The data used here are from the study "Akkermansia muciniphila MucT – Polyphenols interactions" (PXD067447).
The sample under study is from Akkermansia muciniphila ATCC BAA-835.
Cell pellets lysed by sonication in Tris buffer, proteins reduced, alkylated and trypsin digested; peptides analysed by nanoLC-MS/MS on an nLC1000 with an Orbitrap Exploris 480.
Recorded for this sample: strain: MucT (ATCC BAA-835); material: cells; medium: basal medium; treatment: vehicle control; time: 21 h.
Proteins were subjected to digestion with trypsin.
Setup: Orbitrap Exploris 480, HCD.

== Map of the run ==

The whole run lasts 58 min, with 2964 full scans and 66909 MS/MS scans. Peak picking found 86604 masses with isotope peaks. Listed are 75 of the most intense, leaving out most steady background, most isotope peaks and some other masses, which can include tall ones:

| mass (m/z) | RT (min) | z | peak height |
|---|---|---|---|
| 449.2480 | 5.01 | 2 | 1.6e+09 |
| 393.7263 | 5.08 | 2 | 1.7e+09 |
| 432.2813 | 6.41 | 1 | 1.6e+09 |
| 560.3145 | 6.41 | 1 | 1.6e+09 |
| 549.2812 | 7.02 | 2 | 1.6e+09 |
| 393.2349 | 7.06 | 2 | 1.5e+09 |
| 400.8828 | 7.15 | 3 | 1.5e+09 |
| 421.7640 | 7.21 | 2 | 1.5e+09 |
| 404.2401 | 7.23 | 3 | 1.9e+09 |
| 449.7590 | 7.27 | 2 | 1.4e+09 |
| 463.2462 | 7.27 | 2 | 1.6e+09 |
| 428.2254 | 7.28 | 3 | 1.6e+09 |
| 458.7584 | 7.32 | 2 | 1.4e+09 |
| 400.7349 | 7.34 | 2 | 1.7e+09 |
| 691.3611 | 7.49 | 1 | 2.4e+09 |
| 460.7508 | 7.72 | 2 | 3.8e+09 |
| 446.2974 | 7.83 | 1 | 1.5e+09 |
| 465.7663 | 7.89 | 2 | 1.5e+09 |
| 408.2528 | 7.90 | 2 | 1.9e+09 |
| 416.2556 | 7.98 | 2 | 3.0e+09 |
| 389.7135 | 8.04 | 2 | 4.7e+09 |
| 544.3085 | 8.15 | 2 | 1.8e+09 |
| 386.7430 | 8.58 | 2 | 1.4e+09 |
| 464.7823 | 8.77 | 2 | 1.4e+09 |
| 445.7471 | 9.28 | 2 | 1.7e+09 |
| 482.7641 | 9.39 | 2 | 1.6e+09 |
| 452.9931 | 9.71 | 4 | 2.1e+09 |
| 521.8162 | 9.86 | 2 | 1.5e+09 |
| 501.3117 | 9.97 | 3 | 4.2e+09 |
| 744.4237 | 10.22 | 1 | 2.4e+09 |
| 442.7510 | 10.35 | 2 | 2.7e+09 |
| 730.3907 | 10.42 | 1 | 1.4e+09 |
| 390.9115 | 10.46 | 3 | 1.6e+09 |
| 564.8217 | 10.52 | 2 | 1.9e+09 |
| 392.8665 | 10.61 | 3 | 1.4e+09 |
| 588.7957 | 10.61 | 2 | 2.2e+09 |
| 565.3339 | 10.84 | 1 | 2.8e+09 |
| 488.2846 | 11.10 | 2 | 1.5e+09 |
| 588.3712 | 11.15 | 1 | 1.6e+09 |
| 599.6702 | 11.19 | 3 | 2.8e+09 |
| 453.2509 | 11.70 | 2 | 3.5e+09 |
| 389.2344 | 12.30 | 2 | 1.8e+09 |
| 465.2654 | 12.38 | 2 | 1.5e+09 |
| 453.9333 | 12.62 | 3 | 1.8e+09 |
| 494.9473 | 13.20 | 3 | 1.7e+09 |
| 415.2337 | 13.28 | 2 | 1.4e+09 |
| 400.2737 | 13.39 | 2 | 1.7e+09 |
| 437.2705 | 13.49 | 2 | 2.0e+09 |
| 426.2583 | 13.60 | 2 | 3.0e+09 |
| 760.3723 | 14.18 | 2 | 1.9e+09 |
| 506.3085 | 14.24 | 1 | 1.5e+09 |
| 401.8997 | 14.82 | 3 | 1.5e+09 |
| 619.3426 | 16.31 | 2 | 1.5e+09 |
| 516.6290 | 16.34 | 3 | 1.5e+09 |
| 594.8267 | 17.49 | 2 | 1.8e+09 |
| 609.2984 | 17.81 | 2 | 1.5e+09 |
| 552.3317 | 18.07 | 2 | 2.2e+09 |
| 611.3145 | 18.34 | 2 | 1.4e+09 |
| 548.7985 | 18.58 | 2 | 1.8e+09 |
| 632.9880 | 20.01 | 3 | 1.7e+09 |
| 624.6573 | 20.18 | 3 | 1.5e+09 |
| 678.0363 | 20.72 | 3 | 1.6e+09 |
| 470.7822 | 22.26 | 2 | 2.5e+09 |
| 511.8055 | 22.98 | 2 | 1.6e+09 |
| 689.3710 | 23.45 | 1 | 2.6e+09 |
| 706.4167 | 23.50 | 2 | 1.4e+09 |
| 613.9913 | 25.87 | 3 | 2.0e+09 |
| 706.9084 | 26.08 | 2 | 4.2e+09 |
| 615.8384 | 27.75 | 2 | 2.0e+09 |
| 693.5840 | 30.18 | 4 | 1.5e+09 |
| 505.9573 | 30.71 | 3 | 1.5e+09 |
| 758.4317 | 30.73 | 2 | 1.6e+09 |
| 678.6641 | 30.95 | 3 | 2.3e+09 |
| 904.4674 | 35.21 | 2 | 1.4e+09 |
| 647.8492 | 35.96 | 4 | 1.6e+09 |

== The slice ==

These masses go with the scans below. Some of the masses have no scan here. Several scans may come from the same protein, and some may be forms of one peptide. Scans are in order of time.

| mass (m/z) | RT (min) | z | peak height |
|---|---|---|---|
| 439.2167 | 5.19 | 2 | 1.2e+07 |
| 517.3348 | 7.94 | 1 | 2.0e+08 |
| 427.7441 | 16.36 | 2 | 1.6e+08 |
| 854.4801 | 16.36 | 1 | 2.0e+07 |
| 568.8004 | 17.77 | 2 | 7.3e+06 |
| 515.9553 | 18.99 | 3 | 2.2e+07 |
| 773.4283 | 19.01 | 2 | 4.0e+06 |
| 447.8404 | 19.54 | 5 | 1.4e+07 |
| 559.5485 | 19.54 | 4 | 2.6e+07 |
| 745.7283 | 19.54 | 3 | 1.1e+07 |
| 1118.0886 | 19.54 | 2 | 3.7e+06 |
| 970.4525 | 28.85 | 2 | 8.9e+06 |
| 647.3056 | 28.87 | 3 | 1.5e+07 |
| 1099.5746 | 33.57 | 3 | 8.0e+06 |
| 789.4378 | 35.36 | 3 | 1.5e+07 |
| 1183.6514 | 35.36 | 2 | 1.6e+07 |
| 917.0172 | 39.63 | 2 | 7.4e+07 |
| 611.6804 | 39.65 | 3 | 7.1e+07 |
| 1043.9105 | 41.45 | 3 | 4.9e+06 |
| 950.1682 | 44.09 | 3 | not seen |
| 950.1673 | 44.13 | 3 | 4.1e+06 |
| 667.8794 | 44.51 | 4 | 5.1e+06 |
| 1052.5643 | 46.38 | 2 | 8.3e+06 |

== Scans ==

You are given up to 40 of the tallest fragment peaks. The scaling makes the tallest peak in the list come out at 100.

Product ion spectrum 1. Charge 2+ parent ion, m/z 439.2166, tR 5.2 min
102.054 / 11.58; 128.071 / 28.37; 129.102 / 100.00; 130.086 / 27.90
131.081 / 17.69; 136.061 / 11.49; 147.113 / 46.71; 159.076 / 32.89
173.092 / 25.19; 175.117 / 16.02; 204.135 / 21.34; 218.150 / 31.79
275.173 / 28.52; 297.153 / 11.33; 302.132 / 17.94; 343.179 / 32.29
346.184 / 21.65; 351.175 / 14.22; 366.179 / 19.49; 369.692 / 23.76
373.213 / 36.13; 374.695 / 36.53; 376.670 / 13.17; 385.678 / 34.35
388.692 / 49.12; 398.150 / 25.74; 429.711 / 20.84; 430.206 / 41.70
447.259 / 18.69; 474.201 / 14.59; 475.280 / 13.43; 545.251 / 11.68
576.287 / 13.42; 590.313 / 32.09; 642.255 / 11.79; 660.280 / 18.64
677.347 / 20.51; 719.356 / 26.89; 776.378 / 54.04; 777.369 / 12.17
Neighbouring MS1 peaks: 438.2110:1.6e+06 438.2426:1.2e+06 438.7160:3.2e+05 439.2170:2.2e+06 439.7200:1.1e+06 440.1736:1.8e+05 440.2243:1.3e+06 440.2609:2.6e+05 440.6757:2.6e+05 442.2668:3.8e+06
Suggested sequence: TGEDKEAK
Conf.: 99%
Peak identities:
102.054  immonium E
129.102  y1-18
130.086  y1-17
131.081  a2
147.113  y1
159.076  b2
218.150  y2
351.175  y6-18^2
388.692  y7^2
430.206  parent-18^2
590.313  y5
660.280  b6
719.356  y6
776.378  y7

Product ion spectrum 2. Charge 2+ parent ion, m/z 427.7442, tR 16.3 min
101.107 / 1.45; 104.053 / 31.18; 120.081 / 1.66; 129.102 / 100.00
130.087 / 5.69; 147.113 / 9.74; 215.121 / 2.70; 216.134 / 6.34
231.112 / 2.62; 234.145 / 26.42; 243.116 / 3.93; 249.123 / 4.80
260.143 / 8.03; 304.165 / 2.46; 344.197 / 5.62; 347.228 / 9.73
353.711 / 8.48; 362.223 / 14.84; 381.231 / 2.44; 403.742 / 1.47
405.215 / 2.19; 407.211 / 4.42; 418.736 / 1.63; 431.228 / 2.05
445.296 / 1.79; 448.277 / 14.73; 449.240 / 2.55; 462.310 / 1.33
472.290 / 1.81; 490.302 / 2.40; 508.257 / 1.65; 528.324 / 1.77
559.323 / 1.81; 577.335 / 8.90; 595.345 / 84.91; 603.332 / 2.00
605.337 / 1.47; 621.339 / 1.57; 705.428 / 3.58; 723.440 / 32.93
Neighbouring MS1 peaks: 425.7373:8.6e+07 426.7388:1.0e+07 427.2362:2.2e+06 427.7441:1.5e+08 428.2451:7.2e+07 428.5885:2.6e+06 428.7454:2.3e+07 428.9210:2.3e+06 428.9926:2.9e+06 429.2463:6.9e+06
Suggested sequence: MKFTISK
Conf.: 99%
Peak identities:
101.107  immonium K
104.053  immonium M
120.081  immonium F
129.102  y1-18
130.087  y1-17
147.113  y1
216.134  y2-18
231.112  internal-FT-18
234.145  y2
243.116  b2-17
249.123  internal-FT
260.143  b2
347.228  y3
353.711  y6-17^2
362.223  y6^2
407.211  b3
418.736  parent-18^2
448.277  y4
449.240  internal-FTIS
490.302  internal-KFTI
508.257  b4
577.335  y5-18
595.345  y5
603.332  b5-18
621.339  b5
705.428  y6-18
723.440  y6

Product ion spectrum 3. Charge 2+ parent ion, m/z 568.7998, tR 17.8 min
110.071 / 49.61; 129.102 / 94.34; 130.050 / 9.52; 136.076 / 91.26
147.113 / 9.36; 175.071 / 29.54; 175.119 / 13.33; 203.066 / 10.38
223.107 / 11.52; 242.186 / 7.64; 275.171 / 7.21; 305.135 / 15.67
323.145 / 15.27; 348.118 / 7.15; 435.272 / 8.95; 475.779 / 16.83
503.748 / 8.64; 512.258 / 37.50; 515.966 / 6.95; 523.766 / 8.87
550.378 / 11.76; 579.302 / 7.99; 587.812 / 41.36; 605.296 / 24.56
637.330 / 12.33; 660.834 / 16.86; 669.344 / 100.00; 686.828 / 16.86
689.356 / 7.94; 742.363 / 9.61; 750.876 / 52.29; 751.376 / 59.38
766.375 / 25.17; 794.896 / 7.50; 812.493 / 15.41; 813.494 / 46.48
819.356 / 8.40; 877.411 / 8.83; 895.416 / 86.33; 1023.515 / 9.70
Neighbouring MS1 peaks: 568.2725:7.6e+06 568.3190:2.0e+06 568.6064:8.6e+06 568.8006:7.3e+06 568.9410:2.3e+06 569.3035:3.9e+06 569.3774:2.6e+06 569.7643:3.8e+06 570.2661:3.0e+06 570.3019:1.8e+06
Suggested sequence: IKEESDFLR
Conf.: 99%
Peak identities:
175.119  y1
242.186  b2
435.272  y3
503.748  y8-17^2
512.258  y8^2
637.330  y5
766.375  y6
877.411  y7-18
895.416  y7
1023.515  y8

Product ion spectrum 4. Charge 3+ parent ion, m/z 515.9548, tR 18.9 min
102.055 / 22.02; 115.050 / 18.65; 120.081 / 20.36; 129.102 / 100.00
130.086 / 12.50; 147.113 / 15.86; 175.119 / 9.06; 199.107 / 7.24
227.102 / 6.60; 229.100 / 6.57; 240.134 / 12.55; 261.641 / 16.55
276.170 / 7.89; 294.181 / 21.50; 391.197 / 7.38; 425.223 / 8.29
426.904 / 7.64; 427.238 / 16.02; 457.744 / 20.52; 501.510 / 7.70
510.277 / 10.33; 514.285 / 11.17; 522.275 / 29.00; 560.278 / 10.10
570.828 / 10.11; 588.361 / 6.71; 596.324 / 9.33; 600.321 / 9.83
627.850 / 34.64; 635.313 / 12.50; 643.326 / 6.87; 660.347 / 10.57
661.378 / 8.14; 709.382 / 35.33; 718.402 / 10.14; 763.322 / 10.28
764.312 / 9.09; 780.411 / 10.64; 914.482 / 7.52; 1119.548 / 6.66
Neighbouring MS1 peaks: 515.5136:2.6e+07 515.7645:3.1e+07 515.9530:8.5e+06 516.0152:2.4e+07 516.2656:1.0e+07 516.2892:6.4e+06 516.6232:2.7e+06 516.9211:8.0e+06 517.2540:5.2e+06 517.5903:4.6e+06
Suggested sequence: KYNLLPNDSGLRR
Conf.: 99%
Peak identities:
175.119  y1
391.197  internal-YNL
457.744  y8^2
510.277  parent-17^3
514.285  y9^2
570.828  y10^2
588.361  y5
627.850  y11^2
709.382  y12^2
914.482  y8

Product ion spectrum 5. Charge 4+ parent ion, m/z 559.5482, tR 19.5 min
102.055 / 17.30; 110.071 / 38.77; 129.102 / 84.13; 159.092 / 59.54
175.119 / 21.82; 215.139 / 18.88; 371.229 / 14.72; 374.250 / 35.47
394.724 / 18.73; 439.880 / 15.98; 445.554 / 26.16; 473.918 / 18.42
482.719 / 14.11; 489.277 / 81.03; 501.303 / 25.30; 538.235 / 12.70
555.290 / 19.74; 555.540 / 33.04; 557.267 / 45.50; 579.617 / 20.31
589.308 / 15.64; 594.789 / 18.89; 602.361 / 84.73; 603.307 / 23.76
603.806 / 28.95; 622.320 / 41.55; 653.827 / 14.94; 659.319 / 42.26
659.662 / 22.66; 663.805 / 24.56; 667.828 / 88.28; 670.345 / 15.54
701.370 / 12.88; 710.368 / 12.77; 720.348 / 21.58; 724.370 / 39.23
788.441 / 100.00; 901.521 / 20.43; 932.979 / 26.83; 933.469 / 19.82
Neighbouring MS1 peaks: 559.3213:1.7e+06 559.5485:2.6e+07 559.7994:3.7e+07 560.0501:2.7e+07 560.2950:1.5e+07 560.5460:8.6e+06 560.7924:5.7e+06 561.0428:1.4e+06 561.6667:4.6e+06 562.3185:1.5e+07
Suggested sequence: KLEPQTHAYHEIWLDAKR
Conf.: 99%
Peak identities:
102.055  immonium E
110.071  immonium H
159.092  immonium W
175.119  y1
371.229  b3
374.250  y3
394.724  y6^2
445.554  b11^3
489.277  y4
555.290  parent-17^4
555.540  parent-17^4+i
594.789  b10-17^2
602.361  y5
603.307  b10^2
603.806  b10^2+i
622.320  y15^3
659.319  b11-17^2
667.828  b11^2
701.370  y11^2
724.370  b12^2
788.441  y6
901.521  y7
932.979  y15^2

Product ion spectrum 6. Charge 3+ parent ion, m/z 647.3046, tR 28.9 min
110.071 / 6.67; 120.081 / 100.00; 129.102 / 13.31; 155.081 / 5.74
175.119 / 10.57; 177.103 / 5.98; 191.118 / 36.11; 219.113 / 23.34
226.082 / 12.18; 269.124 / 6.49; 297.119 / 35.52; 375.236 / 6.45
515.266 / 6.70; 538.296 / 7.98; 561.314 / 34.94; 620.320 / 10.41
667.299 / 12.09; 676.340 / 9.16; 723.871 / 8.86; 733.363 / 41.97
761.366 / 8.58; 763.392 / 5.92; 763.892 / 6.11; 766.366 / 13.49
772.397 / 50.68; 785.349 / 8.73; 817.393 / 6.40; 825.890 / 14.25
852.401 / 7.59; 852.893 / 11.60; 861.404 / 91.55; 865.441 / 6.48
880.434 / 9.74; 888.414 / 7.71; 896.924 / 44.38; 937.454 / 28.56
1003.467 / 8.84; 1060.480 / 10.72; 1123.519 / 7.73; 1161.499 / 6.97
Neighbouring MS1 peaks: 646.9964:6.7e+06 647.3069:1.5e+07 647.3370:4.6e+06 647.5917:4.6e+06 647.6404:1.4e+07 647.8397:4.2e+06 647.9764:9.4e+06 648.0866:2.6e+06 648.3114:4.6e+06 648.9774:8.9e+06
Suggested sequence: FAAERNQGEGFGDWSIR
Conf.: 99%
Peak identities:
120.081  immonium F
175.119  y1
191.118  a2
219.113  b2
375.236  y3
561.314  y4
676.340  y5
733.363  y6
761.366  y13^2
817.393  b7
825.890  y14^2
852.401  y15-18^2
852.893  y15-17^2
861.404  y15^2
880.434  y7
888.414  y16-17^2
896.924  y16^2
937.454  y8
1003.467  b9
1060.480  b10
1123.519  y10

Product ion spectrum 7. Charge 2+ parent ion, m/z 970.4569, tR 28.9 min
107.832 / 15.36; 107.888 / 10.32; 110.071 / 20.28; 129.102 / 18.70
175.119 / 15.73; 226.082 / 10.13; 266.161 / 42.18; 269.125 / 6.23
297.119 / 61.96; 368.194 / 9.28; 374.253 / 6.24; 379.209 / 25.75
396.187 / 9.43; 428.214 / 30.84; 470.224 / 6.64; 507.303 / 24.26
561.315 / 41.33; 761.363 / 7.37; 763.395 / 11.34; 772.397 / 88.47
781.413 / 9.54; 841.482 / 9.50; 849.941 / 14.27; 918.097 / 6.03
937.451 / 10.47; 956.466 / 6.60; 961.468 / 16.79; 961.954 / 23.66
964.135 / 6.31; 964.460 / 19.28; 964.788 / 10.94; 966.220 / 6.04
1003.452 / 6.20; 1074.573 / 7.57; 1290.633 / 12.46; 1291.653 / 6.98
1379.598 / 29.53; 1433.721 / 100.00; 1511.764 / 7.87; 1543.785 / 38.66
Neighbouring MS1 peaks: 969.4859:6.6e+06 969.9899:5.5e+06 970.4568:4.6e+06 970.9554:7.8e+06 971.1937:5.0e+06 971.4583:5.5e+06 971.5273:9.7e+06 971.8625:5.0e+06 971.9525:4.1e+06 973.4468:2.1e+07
Same neutral mass as scan 6, in a different charge state and at about the same time. Shared peaks include that scan's b9, y1, y4, y8 and y13^2.
Suggested sequence: FAAERNQGEGFGDWSIR
Conf.: 90%
Peak identities:
175.119  y1
561.315  y4
761.363  y13^2
937.451  y8
1003.452  b9
1379.598  b13

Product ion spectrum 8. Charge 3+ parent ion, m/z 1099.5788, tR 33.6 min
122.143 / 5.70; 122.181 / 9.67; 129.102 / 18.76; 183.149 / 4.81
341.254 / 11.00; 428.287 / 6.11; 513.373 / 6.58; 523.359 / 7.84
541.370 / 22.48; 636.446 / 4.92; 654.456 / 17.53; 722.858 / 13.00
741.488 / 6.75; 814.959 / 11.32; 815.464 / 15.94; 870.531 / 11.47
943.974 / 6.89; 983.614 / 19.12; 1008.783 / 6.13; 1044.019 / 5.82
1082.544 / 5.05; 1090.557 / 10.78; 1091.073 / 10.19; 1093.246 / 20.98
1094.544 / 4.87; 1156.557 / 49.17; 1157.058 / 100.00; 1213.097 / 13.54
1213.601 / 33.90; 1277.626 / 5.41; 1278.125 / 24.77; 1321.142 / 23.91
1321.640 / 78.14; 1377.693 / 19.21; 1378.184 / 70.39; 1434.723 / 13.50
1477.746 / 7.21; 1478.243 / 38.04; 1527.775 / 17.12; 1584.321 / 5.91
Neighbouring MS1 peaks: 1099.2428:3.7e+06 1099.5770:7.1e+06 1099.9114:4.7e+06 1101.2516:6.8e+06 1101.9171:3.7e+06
Suggested sequence: KLVSIISELPEAEVQVDVNQRNQAAVECGR isolated at M+2
Conf.: 65%
Runners-up: KLVSIISELPEAEVQ(deam)VDVNQRNQAAVECGR isolated at M+1, 20%
Deamidation and a 13C precursor both add about 1 Da.
Peak identities, assuming the first:
341.254  b3
428.287  b4
513.373  a5
523.359  b5-18
541.370  b5
636.446  b6-18
654.456  b6
722.858  y13^2
741.488  b7
870.531  b8
983.614  b9
1093.246  parent-17^3
1156.557  y21^2
1157.058  y21^2+i
1213.097  y22^2
1213.601  y11-18
1277.626  y23^2
1278.125  y23^2+i
1321.142  y24^2
1321.640  y24^2+i
1377.693  y25^2
1378.184  y25^2+i
1477.746  y27^2
1478.243  y27^2+i

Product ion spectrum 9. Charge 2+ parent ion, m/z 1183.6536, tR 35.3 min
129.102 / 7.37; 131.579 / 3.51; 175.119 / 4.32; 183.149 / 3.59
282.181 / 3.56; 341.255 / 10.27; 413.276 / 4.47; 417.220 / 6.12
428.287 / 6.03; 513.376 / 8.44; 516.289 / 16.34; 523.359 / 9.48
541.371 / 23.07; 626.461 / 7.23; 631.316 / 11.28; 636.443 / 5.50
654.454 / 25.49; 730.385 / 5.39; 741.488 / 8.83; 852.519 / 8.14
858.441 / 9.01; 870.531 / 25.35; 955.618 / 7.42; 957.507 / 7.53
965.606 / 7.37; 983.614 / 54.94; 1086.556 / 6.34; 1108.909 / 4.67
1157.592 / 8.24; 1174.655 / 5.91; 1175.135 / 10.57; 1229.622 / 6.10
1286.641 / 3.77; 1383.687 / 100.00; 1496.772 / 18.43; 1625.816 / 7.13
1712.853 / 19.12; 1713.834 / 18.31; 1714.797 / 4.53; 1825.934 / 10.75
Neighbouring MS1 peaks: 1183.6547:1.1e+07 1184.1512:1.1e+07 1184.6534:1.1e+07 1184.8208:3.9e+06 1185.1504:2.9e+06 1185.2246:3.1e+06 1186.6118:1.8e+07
Suggested sequence: KLVSIISELPEAEVQVDVNQR
Conf.: 99%
Peak identities:
175.119  y1
341.255  b3
413.276  internal-LVSI
417.220  y3
428.287  b4
513.376  a5
516.289  y4
523.359  b5-18
541.371  b5
626.461  a6
631.316  y5
636.443  b6-18
654.454  b6
730.385  y6
741.488  b7
852.519  b8-18
858.441  y7
870.531  b8
955.618  a9
957.507  y8
965.606  b9-18
983.614  b9
1086.556  y9
1157.592  y10
1174.655  parent-18^2
1175.135  parent-17^2
1286.641  y11
1383.687  y12
1496.772  y13
1625.816  y14
1712.853  y15
1825.934  y16

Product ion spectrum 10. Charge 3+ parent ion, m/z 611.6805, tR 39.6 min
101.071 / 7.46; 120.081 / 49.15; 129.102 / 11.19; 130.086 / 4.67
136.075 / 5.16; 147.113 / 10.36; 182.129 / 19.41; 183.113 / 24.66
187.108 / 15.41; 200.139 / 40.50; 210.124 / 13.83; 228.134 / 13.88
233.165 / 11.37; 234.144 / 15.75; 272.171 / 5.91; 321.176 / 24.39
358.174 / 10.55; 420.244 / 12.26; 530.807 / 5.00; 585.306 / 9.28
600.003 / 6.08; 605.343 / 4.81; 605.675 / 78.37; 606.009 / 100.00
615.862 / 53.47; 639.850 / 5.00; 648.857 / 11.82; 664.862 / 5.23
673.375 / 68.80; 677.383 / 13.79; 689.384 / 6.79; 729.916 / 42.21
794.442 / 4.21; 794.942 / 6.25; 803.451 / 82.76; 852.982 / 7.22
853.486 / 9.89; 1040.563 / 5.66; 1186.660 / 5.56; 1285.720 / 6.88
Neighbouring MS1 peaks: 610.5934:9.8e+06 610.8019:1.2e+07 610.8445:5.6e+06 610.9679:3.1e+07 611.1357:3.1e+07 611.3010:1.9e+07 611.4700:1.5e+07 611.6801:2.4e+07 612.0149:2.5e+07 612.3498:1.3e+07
Suggested sequence: QVFLDGLRQVASVVSSK
Conf.: 99%
Peak identities:
101.071  a1
120.081  immonium F
129.102  y1-18
130.086  y1-17
147.113  y1
187.108  internal-SV
200.139  a2
210.124  b2-18
228.134  b2
234.144  y2
321.176  y3
358.174  b3-17
420.244  y4
530.807  y10^2
585.306  b5-18
605.343  b11-18^2
605.675  parent-18^3
606.009  parent-18^3+i
615.862  y12^2
648.857  b12-18^2
664.862  y13-17^2
673.375  y13^2
677.383  y7
729.916  y14^2
794.442  y15-18^2
794.942  y15-17^2
803.451  y15^2
852.982  y16^2
853.486  y16^2+i

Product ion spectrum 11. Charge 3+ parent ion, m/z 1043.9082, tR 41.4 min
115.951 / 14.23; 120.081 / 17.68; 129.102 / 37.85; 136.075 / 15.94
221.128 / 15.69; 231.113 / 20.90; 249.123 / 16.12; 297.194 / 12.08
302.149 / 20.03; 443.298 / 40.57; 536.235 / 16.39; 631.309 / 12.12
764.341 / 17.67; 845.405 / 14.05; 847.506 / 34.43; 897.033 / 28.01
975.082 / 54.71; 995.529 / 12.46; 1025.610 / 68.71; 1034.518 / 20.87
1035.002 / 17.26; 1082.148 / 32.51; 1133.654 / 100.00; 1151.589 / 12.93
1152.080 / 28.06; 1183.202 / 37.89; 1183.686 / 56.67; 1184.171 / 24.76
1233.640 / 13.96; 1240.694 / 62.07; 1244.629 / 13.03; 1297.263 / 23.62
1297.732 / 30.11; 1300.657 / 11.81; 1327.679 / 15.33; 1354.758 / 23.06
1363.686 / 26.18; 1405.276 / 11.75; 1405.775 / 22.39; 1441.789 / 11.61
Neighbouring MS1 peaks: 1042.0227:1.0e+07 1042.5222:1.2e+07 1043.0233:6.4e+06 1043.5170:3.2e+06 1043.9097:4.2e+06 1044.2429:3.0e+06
Suggested sequence: FTATDLDVCITGVVPANVLREGTVTLPAKK isolated at M+1
Conf.: 90%
Peak identities:
120.081  immonium F
129.102  y1-18
221.128  a2
231.113  b2-18
249.123  b2
297.194  internal-PAK
302.149  b3-18
443.298  y4
536.235  b5
631.309  b6-18
764.341  b7
845.405  b8-18
847.506  y16^2
897.033  y17^2
975.082  y19^2
1025.610  y20^2
1082.148  y21^2
1133.654  y22^2
1183.202  y23^2
1240.694  y24^2
1297.263  y25^2
1354.758  y26^2
1405.276  y27^2
1405.775  y27^2+i

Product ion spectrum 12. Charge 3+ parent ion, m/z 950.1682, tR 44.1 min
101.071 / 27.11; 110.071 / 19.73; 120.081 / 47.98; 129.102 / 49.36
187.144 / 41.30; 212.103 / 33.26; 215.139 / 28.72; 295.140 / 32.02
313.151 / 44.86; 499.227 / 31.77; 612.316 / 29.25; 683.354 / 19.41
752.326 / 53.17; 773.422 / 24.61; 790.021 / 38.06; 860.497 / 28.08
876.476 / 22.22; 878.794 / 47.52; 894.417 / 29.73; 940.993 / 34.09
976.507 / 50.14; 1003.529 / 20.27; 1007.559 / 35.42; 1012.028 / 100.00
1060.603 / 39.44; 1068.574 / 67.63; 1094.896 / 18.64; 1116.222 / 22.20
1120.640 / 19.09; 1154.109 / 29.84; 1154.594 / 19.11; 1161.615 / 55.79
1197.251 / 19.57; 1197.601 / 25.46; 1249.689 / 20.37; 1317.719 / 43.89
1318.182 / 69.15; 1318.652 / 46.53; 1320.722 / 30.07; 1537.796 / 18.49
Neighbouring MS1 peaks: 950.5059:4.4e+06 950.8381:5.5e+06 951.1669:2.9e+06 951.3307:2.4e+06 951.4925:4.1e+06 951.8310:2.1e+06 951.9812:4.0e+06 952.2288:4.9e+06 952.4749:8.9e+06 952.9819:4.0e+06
Suggested sequence: ITPSQWLAAETLSDQFGNGTLKLTTR
Conf.: 90%
Peak identities:
101.071  immonium Q
120.081  immonium F
187.144  a2
215.139  b2
295.140  internal-PSQ-18
313.151  internal-PSQ
499.227  internal-PSQW
612.316  internal-PSQWL
683.354  internal-PSQWLA
876.476  y16^2
878.794  y24^3
940.993  y17^2
976.507  y18^2
1003.529  y19-17^2
1012.028  y19^2
1060.603  y10
1068.574  y20^2
1161.615  y21^2
1317.719  y12-18
1537.796  y14

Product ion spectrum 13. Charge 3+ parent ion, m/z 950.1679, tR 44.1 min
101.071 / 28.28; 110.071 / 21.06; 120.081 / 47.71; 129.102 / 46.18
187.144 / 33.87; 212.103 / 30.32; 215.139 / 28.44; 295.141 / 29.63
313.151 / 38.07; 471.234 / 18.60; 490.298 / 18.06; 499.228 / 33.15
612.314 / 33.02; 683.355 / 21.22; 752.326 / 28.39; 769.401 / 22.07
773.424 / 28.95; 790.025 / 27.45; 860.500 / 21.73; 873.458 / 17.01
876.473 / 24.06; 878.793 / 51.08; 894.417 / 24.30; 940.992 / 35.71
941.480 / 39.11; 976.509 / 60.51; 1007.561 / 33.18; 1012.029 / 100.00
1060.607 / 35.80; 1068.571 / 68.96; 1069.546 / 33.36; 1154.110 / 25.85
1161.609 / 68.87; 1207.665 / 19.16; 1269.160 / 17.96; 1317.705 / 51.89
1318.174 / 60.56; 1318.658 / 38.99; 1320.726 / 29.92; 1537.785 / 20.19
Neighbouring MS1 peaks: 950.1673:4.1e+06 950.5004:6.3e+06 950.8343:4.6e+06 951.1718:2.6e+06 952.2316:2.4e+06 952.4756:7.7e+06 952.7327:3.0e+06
The same precursor as scan 12 and at about the same time. Recurring here: scan 12's y14, y16^2, y17^2, y18^2, y19^2, y20^2, y21^2 and y24^3.
Suggested sequence: ITPSQWLAAETLSDQFGNGTLKLTTR
Conf.: 90%
Peak identities:
101.071  immonium Q
120.081  immonium F
187.144  a2
215.139  b2
295.141  internal-PSQ-18
313.151  internal-PSQ
490.298  y4
499.228  internal-PSQW
612.314  internal-PSQWL
683.355  internal-PSQWLA
769.401  y14^2
876.473  y16^2
878.793  y24^3
940.992  y17^2
976.509  y18^2
1012.029  y19^2
1060.607  y10
1068.571  y20^2
1161.609  y21^2
1207.665  y11
1269.160  y23^2
1537.785  y14

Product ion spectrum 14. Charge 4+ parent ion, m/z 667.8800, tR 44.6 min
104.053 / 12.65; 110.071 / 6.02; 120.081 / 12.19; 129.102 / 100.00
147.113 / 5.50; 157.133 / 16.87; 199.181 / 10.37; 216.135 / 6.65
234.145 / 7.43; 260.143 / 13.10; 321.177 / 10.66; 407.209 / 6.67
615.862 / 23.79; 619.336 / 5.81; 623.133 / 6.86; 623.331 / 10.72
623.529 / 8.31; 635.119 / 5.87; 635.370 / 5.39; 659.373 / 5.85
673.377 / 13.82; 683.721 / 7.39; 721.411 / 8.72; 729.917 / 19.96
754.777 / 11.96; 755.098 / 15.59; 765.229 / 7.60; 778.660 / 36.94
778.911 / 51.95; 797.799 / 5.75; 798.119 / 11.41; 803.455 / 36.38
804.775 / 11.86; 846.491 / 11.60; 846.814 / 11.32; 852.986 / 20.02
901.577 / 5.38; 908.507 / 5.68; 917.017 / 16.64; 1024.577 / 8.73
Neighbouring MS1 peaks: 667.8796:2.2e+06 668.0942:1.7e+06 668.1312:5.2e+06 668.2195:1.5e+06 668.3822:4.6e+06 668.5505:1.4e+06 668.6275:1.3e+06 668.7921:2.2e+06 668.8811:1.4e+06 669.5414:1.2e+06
Against scan 10, this peptide measures about 835.47 Da heavier. Recurring here: scan 10's y1, y2, y3, y12^2, y13^2, y14^2, y15^2 and y16^2.
Suggested sequence: MKFTISKQVFLDGLRQVASVVSSK
Conf.: 99%
Peak identities:
104.053  immonium M
120.081  immonium F
129.102  y1-18
147.113  y1
216.135  y2-18
234.145  y2
260.143  b2
321.177  y3
407.209  b3
615.862  y12^2
635.119  y23^4
635.370  y23^4+i
659.373  y7-18
673.377  y13^2
721.411  y14-17^2
729.917  y14^2
803.455  y15^2
846.491  y23^3
852.986  y16^2
908.507  y17-17^2
917.017  y17^2
1024.577  y19^2

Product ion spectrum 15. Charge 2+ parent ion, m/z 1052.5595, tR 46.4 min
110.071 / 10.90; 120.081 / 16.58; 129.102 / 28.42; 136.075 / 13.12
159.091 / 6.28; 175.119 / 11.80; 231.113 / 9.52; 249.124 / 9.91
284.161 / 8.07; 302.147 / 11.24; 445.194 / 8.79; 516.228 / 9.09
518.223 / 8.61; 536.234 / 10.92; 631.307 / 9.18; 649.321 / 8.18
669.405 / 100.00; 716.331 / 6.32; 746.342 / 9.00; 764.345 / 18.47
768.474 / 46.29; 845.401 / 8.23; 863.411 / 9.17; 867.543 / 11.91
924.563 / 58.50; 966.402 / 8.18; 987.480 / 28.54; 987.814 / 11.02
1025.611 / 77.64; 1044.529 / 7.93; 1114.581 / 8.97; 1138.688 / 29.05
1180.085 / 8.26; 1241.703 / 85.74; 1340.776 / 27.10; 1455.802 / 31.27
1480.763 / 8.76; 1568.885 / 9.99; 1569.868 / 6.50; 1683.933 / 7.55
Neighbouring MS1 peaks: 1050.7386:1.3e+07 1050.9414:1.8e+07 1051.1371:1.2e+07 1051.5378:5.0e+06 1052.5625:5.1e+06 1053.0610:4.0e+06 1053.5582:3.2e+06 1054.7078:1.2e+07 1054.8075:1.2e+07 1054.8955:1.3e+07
Suggested sequence: FTATDLDVCITGVVPANVLR
Conf.: 99%
Peak identities:
120.081  immonium F
175.119  y1
231.113  b2-18
249.124  b2
302.147  b3-18
445.194  internal-TDLD
518.223  b5-18
536.234  b5
631.307  b6-18
649.321  b6
669.405  y6
746.342  b7-18
764.345  b7
768.474  y7
845.401  b8-18
863.411  b8
867.543  y8
924.563  y9
1025.611  y10
1138.688  y11
1241.703  y12
1340.776  y13
1455.802  y14
1568.885  y15

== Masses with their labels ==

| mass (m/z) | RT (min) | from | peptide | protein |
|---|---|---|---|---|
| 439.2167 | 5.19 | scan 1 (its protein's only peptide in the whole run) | TGEDKEAK | Uncharacterized protein (B2ULG3) (rests on one peptide) |
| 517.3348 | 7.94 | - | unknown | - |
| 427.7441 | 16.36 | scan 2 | MKFTISK | Beta sliding clamp (B2UQB4) |
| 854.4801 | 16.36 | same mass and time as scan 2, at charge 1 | MKFTISK | Beta sliding clamp (B2UQB4) |
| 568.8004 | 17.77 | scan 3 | IKEESDFLR | Sulfite reductase (NADPH) (B2URN3) |
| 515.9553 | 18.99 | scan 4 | KYNLLPNDSGLRR | Sulfite reductase (NADPH) (B2URN3) |
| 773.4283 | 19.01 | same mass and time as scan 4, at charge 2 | KYNLLPNDSGLRR | Sulfite reductase (NADPH) (B2URN3) |
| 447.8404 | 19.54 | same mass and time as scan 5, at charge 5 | KLEPQTHAYHEIWLDAKR | Sulfite reductase (NADPH) (B2URN3) |
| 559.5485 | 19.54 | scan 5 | KLEPQTHAYHEIWLDAKR | Sulfite reductase (NADPH) (B2URN3) |
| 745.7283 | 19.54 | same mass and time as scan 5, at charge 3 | KLEPQTHAYHEIWLDAKR | Sulfite reductase (NADPH) (B2URN3) |
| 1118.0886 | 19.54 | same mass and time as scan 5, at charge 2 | KLEPQTHAYHEIWLDAKR | Sulfite reductase (NADPH) (B2URN3) |
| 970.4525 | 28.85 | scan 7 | FAAERNQGEGFGDWSIR | Sulfite reductase (NADPH) (B2URN3) |
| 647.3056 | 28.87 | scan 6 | FAAERNQGEGFGDWSIR | Sulfite reductase (NADPH) (B2URN3) |
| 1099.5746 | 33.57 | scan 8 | KLVSIISELPEAEVQVDVNQRNQAAVECGR isolated at M+2 (uncertain) | Beta sliding clamp (B2UQB4) |
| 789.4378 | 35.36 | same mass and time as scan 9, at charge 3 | KLVSIISELPEAEVQVDVNQR | Beta sliding clamp (B2UQB4) |
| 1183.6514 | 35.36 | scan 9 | KLVSIISELPEAEVQVDVNQR | Beta sliding clamp (B2UQB4) |
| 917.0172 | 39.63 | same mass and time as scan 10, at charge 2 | QVFLDGLRQVASVVSSK | Beta sliding clamp (B2UQB4) |
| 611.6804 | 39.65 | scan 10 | QVFLDGLRQVASVVSSK | Beta sliding clamp (B2UQB4) |
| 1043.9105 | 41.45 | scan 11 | FTATDLDVCITGVVPANVLREGTVTLPAKK isolated at M+1 | Beta sliding clamp (B2UQB4) |
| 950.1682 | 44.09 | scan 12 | ITPSQWLAAETLSDQFGNGTLKLTTR | Sulfite reductase (NADPH) (B2URN3) |
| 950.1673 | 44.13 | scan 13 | ITPSQWLAAETLSDQFGNGTLKLTTR | Sulfite reductase (NADPH) (B2URN3) |
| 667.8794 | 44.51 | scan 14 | MKFTISKQVFLDGLRQVASVVSSK | Beta sliding clamp (B2UQB4) |
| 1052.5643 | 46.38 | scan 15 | FTATDLDVCITGVVPANVLR | Beta sliding clamp (B2UQB4) |

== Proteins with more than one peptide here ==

- Scans 2, 8, 9, 10, 11, 14 and 15: 7 peptides of Beta sliding clamp (Amuc_0816, B2UQB4). These scans cover residues 1-24 and 44-102 of its 366 residues.
- Scans 3, 4, 5, 6, 7, 12 and 13: 5 peptides of Sulfite reductase (NADPH) (Amuc_1294, B2URN3). These scans cover residues 12-20, 82-107, 170-187, 402-414 and 523-539 of its 546 residues.